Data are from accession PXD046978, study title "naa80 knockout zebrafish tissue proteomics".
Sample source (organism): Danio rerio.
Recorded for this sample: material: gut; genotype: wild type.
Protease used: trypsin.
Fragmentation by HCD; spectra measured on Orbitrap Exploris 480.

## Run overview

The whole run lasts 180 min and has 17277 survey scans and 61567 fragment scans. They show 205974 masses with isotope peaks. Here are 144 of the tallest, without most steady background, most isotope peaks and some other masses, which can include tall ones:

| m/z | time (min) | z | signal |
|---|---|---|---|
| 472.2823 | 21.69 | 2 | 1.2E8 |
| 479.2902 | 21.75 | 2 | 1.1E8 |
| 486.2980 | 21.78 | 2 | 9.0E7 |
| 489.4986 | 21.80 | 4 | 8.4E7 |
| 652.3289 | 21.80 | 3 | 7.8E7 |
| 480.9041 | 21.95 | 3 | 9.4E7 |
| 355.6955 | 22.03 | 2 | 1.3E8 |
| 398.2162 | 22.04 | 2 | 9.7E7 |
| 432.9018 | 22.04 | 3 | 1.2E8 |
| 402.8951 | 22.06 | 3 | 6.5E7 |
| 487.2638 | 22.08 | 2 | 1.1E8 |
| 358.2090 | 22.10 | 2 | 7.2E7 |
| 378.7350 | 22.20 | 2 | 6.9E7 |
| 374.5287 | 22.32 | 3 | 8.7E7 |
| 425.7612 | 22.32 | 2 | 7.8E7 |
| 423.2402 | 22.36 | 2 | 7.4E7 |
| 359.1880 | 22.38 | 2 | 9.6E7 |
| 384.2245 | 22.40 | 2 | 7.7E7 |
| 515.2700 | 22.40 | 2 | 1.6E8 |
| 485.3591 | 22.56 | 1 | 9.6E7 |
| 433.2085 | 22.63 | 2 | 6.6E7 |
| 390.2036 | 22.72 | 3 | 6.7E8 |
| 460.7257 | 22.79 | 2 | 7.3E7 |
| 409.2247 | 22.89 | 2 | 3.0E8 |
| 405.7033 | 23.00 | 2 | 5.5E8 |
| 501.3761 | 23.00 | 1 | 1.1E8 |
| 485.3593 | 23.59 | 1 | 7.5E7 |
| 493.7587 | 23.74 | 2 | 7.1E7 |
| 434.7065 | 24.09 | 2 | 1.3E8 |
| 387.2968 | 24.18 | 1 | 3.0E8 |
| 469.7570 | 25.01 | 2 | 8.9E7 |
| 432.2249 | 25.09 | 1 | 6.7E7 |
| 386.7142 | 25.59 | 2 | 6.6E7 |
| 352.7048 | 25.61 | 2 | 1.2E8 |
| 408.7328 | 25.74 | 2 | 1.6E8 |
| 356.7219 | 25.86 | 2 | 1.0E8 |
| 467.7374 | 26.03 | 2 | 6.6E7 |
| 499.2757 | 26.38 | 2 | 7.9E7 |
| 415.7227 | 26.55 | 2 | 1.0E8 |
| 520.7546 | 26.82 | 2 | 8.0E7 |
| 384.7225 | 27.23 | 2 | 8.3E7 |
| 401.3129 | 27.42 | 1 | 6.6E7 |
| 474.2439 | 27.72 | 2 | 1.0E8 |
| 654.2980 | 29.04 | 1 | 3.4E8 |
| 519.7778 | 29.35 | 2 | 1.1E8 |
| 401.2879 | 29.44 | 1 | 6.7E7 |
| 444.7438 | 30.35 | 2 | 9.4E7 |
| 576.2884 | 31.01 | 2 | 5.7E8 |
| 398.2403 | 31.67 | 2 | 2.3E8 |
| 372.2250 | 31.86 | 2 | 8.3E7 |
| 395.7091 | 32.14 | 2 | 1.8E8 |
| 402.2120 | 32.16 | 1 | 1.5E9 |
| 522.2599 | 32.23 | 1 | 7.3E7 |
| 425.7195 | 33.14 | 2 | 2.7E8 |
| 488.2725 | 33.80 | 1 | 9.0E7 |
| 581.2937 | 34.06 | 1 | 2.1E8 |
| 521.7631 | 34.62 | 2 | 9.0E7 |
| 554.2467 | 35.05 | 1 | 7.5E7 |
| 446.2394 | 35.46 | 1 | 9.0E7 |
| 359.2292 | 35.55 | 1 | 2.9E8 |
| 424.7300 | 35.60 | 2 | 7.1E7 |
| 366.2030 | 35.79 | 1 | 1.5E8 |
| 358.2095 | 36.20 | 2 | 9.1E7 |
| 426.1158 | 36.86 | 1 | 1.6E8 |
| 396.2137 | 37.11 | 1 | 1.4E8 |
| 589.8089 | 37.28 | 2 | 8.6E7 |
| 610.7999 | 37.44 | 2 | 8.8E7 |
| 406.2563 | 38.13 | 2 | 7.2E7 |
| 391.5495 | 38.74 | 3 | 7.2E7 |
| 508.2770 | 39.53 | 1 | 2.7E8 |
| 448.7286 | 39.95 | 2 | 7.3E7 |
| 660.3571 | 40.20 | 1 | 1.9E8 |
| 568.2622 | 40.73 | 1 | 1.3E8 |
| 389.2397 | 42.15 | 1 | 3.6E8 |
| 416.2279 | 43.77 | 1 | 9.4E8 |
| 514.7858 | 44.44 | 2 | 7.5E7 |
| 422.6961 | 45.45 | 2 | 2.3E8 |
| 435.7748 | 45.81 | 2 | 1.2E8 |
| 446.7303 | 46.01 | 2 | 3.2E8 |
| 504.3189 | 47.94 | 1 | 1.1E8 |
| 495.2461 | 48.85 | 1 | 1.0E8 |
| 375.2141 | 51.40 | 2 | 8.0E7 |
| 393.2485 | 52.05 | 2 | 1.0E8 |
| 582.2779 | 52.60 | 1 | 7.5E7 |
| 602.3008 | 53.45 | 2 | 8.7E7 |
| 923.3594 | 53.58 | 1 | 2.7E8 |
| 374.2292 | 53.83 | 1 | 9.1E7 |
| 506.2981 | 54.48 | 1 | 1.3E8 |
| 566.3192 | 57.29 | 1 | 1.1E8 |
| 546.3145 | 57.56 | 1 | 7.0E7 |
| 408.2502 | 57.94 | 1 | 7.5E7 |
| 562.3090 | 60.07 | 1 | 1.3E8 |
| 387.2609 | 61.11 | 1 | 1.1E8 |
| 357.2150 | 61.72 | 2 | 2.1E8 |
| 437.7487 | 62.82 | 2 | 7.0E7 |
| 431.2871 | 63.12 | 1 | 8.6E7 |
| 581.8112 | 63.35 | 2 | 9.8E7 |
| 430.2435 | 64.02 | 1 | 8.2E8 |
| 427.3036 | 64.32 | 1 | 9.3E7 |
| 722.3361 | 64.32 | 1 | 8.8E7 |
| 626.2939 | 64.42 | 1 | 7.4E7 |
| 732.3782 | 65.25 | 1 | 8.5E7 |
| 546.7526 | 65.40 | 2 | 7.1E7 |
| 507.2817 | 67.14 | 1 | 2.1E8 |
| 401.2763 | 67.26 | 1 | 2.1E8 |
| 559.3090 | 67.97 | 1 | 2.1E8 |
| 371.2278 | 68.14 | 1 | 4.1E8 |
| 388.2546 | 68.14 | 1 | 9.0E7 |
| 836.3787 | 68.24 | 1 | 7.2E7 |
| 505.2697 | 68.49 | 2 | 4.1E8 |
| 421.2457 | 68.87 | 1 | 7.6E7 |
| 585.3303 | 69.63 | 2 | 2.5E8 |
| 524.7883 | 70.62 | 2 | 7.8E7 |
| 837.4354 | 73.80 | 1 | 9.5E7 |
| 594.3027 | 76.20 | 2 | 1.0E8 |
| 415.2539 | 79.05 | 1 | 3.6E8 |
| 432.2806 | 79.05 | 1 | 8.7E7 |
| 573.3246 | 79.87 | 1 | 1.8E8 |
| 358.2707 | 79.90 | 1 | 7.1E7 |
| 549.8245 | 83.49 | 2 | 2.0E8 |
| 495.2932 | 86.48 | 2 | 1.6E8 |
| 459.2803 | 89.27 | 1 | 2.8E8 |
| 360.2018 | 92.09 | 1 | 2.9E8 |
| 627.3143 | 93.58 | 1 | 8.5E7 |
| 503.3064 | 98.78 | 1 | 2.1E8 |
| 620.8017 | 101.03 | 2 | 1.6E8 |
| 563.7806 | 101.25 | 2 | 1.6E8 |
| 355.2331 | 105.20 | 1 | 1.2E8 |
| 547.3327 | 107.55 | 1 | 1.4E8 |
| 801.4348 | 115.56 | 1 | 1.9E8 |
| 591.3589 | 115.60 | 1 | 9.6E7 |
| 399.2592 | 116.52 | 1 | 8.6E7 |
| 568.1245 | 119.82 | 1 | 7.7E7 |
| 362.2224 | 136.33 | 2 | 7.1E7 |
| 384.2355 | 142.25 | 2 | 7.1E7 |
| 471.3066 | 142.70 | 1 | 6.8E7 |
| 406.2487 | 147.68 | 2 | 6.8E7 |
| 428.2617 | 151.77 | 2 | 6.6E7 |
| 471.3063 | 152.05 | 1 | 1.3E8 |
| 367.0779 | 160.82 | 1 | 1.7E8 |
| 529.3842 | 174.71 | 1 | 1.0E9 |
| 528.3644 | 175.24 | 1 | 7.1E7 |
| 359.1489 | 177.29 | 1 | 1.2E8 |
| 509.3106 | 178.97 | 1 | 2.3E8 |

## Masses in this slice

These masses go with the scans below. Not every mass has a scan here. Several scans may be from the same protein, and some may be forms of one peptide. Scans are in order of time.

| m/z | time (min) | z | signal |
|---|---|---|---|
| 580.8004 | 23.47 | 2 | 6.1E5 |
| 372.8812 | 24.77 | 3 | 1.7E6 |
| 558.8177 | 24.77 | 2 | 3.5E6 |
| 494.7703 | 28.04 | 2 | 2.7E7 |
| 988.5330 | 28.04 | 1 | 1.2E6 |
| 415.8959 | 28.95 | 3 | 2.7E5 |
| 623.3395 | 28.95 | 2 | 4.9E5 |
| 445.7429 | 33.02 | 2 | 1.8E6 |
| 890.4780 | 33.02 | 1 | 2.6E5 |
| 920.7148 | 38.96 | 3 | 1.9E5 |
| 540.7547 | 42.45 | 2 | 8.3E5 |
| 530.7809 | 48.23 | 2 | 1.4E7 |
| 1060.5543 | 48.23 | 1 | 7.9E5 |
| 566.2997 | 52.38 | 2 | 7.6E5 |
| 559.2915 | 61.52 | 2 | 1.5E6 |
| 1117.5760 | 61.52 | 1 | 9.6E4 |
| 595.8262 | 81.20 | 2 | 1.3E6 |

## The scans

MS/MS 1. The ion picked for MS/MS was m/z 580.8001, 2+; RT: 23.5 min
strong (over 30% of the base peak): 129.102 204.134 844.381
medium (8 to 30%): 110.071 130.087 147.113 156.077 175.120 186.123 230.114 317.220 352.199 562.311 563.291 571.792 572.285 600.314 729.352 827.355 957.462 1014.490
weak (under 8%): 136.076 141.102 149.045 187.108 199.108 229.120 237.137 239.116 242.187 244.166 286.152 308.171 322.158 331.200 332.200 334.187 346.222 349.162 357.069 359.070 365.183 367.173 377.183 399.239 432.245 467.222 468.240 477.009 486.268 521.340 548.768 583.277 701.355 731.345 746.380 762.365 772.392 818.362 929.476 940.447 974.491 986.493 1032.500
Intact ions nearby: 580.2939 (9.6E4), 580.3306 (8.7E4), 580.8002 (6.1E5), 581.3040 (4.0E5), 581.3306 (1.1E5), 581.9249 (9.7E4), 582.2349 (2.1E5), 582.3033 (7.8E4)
Suggested sequence: REISNEDLGK - 0.99
Peak annotations:
m/z 147.113: y1
m/z 204.134: y2
m/z 317.220: y3
m/z 432.245: y4
m/z 762.365: y7
m/z 286.152: b2
m/z 399.239: b3
m/z 486.268: b4
m/z 600.314: b5
m/z 729.352: b6
m/z 365.183: b6++
m/z 844.381: b7
m/z 957.462: b8
m/z 1014.490: b9
m/z 129.102: y1-H2O
m/z 130.087: y1-NH3
m/z 186.123: y2-H2O
m/z 187.108: y2-NH3
m/z 986.493: y9-H2O
m/z 583.277: b5-NH3
m/z 827.355: b7-NH3
m/z 940.447: b8-NH3
m/z 701.355: a6
m/z 929.476: a8
m/z 571.792: p-H2O++
m/z 572.285: p-NH3++
m/z 229.120: internal DL

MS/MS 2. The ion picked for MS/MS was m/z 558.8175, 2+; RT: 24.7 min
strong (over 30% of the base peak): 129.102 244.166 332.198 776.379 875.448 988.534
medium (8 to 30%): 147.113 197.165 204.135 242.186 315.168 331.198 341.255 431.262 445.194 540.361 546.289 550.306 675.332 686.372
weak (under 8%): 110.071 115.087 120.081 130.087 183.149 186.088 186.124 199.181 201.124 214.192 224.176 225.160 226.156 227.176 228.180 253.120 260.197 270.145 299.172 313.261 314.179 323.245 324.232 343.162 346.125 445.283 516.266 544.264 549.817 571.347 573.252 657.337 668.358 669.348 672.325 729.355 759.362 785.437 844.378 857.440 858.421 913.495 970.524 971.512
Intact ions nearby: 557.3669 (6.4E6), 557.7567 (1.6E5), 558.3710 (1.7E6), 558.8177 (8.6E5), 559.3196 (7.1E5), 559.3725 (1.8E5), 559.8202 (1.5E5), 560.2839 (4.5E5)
Suggested sequence: KLVTEDVQGK - 0.99
Peak annotations:
m/z 147.113: y1
m/z 204.135: y2
m/z 431.262: y4
m/z 546.289: y5
m/z 675.332: y6
m/z 776.379: y7
m/z 875.448: y8
m/z 988.534: y9
m/z 242.186: b2
m/z 341.255: b3
m/z 571.347: b5
m/z 686.372: b6
m/z 785.437: b7
m/z 913.495: b8
m/z 970.524: b9
m/z 129.102: y1-H2O
m/z 130.087: y1-NH3
m/z 186.124: y2-H2O
m/z 315.168: y3-NH3
m/z 857.440: y8-H2O
m/z 858.421: y8-NH3
m/z 971.512: y9-NH3
m/z 224.176: b2-H2O
m/z 225.160: b2-NH3
m/z 323.245: b3-H2O
m/z 324.232: b3-NH3
m/z 668.358: b6-H2O
m/z 669.348: b6-NH3
m/z 214.192: a2
m/z 313.261: a3
m/z 549.817: p-H2O++
m/z 550.306: p-NH3++
m/z 186.088: internal QG
m/z 201.124: internal VT
m/z 343.162: internal DVQ
m/z 346.125: internal TED
m/z 445.194: internal VTED

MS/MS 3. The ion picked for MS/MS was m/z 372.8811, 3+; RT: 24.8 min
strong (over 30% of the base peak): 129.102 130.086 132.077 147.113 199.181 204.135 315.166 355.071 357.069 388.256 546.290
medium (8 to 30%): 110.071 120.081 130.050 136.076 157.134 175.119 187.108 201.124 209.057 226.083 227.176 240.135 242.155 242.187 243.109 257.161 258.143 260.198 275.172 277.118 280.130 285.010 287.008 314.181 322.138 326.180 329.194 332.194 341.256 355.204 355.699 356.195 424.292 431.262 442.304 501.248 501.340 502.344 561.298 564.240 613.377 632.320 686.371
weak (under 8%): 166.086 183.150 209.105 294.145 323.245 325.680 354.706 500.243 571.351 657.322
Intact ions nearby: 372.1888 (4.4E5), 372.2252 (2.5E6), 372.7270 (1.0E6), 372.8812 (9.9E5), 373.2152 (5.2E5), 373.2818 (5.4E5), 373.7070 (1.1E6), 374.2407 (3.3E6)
The same neutral mass as scan 2, at another charge and at about the same time. Recurring here: that scan's b2, b3, b5, b6, y1, y2, y4 and y5.
Suggested sequence: KLVTEDVQGK - 0.99
Peak annotations:
m/z 147.113: y1
m/z 204.135: y2
m/z 332.194: y3
m/z 431.262: y4
m/z 546.290: y5
m/z 242.187: b2
m/z 341.256: b3
m/z 442.304: b4
m/z 571.351: b5
m/z 686.371: b6
m/z 129.102: y1-H2O
m/z 130.086: y1-NH3
m/z 187.108: y2-NH3
m/z 314.181: y3-H2O
m/z 315.166: y3-NH3
m/z 657.322: y6-H2O
m/z 323.245: b3-H2O
m/z 424.292: b4-H2O

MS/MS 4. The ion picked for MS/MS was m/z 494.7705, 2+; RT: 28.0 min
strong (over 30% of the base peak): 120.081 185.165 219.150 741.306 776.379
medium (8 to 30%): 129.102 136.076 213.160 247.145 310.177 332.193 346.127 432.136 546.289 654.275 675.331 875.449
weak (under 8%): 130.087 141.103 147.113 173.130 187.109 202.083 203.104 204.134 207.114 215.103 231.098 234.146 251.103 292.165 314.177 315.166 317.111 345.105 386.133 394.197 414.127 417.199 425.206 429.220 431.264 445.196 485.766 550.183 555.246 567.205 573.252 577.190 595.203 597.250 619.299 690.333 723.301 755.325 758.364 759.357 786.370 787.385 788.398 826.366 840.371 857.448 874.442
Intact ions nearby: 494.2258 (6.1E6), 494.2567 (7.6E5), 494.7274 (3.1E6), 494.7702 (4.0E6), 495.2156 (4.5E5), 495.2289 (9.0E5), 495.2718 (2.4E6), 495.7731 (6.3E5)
Against scan 2, this peptide measures about 128.09 Da lighter. Recurring here: scan 2's y1, y2, y4, y5, y6, y7 and y8. Shifted by that mass: scan 2's b3 to 213.160 (b2 here).
Suggested sequence: LVTEDVQGK - 0.99
Peak annotations:
m/z 147.113: y1
m/z 204.134: y2
m/z 332.193: y3
m/z 431.264: y4
m/z 546.289: y5
m/z 675.331: y6
m/z 776.379: y7
m/z 875.449: y8
m/z 213.160: b2
m/z 129.102: y1-H2O
m/z 130.087: y1-NH3
m/z 187.109: y2-NH3
m/z 315.166: y3-NH3
m/z 758.364: y7-H2O
m/z 759.357: y7-NH3
m/z 429.220: y8-H2O++
m/z 185.165: a2
m/z 485.766: p-H2O++
m/z 346.127: internal TED
m/z 445.196: internal VTED

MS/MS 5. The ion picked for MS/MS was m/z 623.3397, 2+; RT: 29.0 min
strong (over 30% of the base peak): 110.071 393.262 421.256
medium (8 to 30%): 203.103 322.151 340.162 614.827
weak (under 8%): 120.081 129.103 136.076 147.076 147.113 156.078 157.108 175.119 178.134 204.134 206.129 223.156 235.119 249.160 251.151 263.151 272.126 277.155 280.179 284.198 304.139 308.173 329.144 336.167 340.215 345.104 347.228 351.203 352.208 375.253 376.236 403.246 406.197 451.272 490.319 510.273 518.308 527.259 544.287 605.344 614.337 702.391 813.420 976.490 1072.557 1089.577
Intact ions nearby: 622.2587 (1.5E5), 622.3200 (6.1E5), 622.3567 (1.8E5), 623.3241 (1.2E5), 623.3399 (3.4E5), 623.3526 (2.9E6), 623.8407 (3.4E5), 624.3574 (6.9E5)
Suggested sequence: RLYPTAPGTNR - 0.85
Peak annotations:
m/z 175.119: y1
m/z 544.287: y5
m/z 813.420: y8
m/z 976.490: y9
m/z 1089.577: y10
m/z 702.391: b6
m/z 157.108: y1-H2O
m/z 527.259: y5-NH3
m/z 1072.557: y10-NH3
m/z 614.337: p-H2O++
m/z 614.827: p-NH3++
m/z 136.076: imm Y

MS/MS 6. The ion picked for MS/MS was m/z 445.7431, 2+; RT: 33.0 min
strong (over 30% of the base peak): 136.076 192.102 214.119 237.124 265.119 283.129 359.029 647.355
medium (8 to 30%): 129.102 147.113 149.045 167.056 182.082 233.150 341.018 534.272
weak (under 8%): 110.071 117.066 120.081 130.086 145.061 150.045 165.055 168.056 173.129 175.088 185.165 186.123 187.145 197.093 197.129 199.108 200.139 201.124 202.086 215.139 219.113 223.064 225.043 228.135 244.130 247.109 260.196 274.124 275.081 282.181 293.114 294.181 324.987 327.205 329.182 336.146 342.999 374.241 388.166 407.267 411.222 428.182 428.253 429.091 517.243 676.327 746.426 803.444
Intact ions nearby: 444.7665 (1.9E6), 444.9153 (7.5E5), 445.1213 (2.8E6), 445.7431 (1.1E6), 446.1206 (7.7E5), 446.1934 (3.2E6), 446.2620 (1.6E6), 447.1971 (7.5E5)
Suggested sequence: SGVIC[+57.0215]NIK - 0.90
Peak annotations:
m/z 147.113: y1
m/z 260.196: y2
m/z 374.241: y3
m/z 534.272: y4
m/z 647.355: y5
m/z 746.426: y6
m/z 803.444: y7
m/z 145.061: b2
m/z 244.130: b3
m/z 517.243: b5
m/z 129.102: y1-H2O
m/z 130.086: y1-NH3
m/z 117.066: a2

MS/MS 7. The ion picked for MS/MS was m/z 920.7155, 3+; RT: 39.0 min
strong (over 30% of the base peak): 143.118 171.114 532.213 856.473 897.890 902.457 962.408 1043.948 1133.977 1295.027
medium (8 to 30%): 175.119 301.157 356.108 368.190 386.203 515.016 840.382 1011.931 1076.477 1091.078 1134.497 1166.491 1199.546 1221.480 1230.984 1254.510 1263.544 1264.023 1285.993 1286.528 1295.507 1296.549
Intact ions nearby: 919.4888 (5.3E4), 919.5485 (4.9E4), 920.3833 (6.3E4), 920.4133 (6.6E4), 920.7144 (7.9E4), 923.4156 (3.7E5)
Suggested sequence: AVEEDEYEDM[+15.9949]TNENEEDEQIRR via the M+1 peak - 0.90
Peak annotations:
m/z 175.119: y1
m/z 840.382: y13++
m/z 897.890: y14++
m/z 962.408: y15++
m/z 1043.948: y16++
m/z 1295.027: y20++
m/z 171.114: b2
m/z 1221.480: y19-H2O++
m/z 1285.993: y20-H2O++
m/z 1286.528: y20-NH3++
m/z 143.118: a2

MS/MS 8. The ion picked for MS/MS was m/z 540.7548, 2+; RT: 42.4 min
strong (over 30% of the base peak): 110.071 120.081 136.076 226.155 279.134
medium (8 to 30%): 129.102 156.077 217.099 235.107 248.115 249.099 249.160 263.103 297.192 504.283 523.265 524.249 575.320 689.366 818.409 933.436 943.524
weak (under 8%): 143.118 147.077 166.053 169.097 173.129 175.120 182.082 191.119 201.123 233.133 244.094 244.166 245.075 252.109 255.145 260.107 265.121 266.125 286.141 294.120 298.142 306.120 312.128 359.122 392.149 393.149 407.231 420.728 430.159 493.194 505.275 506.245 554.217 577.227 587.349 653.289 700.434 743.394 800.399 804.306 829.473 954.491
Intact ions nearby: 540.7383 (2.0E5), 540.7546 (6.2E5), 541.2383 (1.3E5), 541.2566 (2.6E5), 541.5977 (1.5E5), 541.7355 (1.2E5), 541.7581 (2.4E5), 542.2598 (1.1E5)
Suggested sequence: FDENAPKPY - 0.99
Peak annotations:
m/z 182.082: y1
m/z 279.134: y2
m/z 407.231: y3
m/z 504.283: y4
m/z 575.320: y5
m/z 689.366: y6
m/z 818.409: y7
m/z 933.436: y8
m/z 263.103: b2
m/z 392.149: b3
m/z 577.227: b5
m/z 800.399: y7-H2O
m/z 235.107: a2
m/z 169.097: internal AP
m/z 226.155: internal PK
m/z 244.094: internal EN
m/z 297.192: internal APK
m/z 359.122: internal DEN
m/z 430.159: internal DENA
m/z 120.081: imm F
m/z 136.076: imm Y

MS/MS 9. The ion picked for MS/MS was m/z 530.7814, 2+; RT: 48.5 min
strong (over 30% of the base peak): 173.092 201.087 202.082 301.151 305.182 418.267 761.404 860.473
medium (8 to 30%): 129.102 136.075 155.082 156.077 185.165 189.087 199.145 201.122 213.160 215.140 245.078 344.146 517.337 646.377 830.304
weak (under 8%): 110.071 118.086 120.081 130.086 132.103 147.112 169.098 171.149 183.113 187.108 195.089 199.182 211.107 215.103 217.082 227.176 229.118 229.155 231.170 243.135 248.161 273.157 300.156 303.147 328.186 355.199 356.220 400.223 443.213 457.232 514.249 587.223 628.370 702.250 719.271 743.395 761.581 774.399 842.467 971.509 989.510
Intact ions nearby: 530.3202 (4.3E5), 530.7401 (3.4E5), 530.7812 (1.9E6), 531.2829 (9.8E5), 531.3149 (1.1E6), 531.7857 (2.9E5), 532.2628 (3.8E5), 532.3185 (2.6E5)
Suggested sequence: AEVDEVLGTK - 0.99
Peak annotations:
m/z 147.112: y1
m/z 248.161: y2
m/z 305.182: y3
m/z 418.267: y4
m/z 517.337: y5
m/z 646.377: y6
m/z 761.404: y7
m/z 860.473: y8
m/z 989.510: y9
m/z 201.087: b2
m/z 300.156: b3
m/z 129.102: y1-H2O
m/z 130.086: y1-NH3
m/z 628.370: y6-H2O
m/z 743.395: y7-H2O
m/z 842.467: y8-H2O
m/z 971.509: y9-H2O
m/z 173.092: a2
m/z 185.165: internal VL-CO
m/z 187.108: internal VD-CO
m/z 201.122: internal EV-CO
m/z 211.107: internal EV-H2O
m/z 213.160: internal VL
m/z 215.103: internal VD
m/z 217.082: internal DE-CO
m/z 229.118: internal EV
m/z 245.078: internal DE
m/z 344.146: internal EVD
m/z 443.213: internal VDEV
m/z 457.232: internal DEVL

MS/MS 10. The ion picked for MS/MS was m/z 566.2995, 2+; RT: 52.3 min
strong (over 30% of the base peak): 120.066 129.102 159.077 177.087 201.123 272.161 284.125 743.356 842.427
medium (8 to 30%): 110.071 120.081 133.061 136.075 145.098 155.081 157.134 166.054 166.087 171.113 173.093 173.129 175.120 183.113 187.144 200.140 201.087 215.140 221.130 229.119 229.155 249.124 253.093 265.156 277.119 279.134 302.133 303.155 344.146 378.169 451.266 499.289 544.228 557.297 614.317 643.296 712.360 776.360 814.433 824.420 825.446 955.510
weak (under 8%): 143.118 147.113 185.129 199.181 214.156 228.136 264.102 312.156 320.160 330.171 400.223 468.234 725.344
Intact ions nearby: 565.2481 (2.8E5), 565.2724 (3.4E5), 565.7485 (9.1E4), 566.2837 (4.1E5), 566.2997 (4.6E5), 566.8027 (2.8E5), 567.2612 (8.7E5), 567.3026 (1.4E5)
Suggested sequence: AKAEVDEVLGT - 0.99
Peak annotations:
m/z 120.066: y1
m/z 177.087: y2
m/z 200.140: b2
m/z 400.223: b4
m/z 499.289: b5
m/z 614.317: b6
m/z 743.356: b7
m/z 842.427: b8
m/z 955.510: b9
m/z 159.077: y2-H2O
m/z 272.161: y3-H2O
m/z 183.113: b2-NH3
m/z 725.344: b7-H2O
m/z 824.420: b8-H2O
m/z 814.433: a8
m/z 557.297: p-H2O++
m/z 344.146: internal EVD

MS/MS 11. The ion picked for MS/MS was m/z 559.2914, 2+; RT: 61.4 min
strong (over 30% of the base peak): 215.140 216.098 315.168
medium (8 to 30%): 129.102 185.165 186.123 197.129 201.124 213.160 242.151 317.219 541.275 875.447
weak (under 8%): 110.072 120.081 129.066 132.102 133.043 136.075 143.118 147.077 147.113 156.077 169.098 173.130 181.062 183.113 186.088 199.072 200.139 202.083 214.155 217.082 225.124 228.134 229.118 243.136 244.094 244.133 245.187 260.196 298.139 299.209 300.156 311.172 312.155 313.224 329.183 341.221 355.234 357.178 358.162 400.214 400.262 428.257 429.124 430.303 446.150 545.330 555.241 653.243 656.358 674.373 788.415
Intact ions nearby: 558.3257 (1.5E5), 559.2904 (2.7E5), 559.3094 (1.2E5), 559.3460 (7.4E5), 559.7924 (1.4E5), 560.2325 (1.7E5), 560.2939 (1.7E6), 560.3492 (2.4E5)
Suggested sequence: EISNEDLGKL - 0.99
Peak annotations:
m/z 132.102: y1
m/z 260.196: y2
m/z 317.219: y3
m/z 430.303: y4
m/z 545.330: y5
m/z 674.373: y6
m/z 788.415: y7
m/z 875.447: y8
m/z 243.136: b2
m/z 299.209: y3-H2O
m/z 656.358: y6-H2O
m/z 225.124: b2-H2O
m/z 312.155: b3-H2O
m/z 555.241: b5-H2O
m/z 215.140: a2
m/z 315.168: internal ISN
m/z 358.162: internal EDL
m/z 446.150: internal SNED

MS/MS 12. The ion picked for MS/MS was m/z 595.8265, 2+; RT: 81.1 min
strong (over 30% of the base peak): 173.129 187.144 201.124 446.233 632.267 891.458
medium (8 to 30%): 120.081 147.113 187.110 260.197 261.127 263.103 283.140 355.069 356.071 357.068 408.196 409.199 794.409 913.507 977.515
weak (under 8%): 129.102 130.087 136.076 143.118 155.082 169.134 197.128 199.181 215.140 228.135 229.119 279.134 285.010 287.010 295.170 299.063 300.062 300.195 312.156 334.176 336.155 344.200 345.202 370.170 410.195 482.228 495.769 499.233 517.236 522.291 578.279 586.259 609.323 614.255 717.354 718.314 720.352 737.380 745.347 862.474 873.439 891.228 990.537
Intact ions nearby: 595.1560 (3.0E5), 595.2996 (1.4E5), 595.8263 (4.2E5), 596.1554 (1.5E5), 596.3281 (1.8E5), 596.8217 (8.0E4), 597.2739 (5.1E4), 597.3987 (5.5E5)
Suggested sequence: SLVPGQSFDIK - 0.99
Peak annotations:
m/z 147.113: y1
m/z 260.197: y2
m/z 522.291: y4
m/z 609.323: y5
m/z 737.380: y6
m/z 794.409: y7
m/z 891.458: y8
m/z 446.233: y8++
m/z 990.537: y9
m/z 495.769: y9++
m/z 201.124: b2
m/z 300.195: b3
m/z 129.102: y1-H2O
m/z 130.087: y1-NH3
m/z 720.352: y6-NH3
m/z 873.439: y8-H2O
m/z 173.129: a2
m/z 155.082: internal PG
m/z 169.134: internal VP-CO
m/z 197.128: internal VP
m/z 229.119: internal DI
m/z 263.103: internal FD
m/z 283.140: internal PGQ
m/z 370.170: internal PGQS
m/z 632.267: internal PGQSFD
m/z 120.081: imm F

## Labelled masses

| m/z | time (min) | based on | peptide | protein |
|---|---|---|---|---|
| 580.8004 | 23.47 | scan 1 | REISNEDLGK | cyp46a1.2 |
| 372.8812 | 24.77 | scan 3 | KLVTEDVQGK | rps3a |
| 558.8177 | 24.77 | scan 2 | KLVTEDVQGK | rps3a |
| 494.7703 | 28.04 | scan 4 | LVTEDVQGK | rps3a |
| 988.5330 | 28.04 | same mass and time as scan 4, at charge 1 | LVTEDVQGK | rps3a |
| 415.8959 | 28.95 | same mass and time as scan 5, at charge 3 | RLYPTAPGTNR | cyp46a1.2 |
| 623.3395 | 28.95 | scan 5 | RLYPTAPGTNR | cyp46a1.2 |
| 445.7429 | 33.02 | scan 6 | SGVIC[+57.0215]NIK | cyp46a1.2 |
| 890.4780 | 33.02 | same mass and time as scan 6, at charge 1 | SGVIC[+57.0215]NIK | cyp46a1.2 |
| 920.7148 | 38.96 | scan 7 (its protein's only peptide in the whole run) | AVEEDEYEDM[+15.9949]TNENEEDEQIRR via the M+1 peak | psmg1 (rests on one peptide) |
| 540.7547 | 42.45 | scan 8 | FDENAPKPY | cyp46a1.2 |
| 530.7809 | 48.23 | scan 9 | AEVDEVLGTK | cyp46a1.2 |
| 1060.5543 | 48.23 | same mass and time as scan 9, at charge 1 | AEVDEVLGTK | cyp46a1.2 |
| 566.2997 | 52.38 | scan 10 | AKAEVDEVLGT | cyp46a1.2 |
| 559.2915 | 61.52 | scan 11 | EISNEDLGKL | cyp46a1.2 |
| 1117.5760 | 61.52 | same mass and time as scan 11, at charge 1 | EISNEDLGKL | cyp46a1.2 |
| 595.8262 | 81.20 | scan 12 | SLVPGQSFDIK | cyp46a1.2 |

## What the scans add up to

- Scans 1, 5, 6, 8, 9, 10, 11 and 12: 8 peptides of Cholesterol 24-hydroxylase (cyp46a1.2, A0A8M1PH71). These scans cover residues 339-361, 373-383, 427-435, 472-482 and 491-498 of its 501 residues.
- Scans 2, 3 and 4: 2 peptides of Small ribosomal subunit protein eS1 (rps3a, Q6PBY1). These scans cover residues 85-94 of its 267 residues.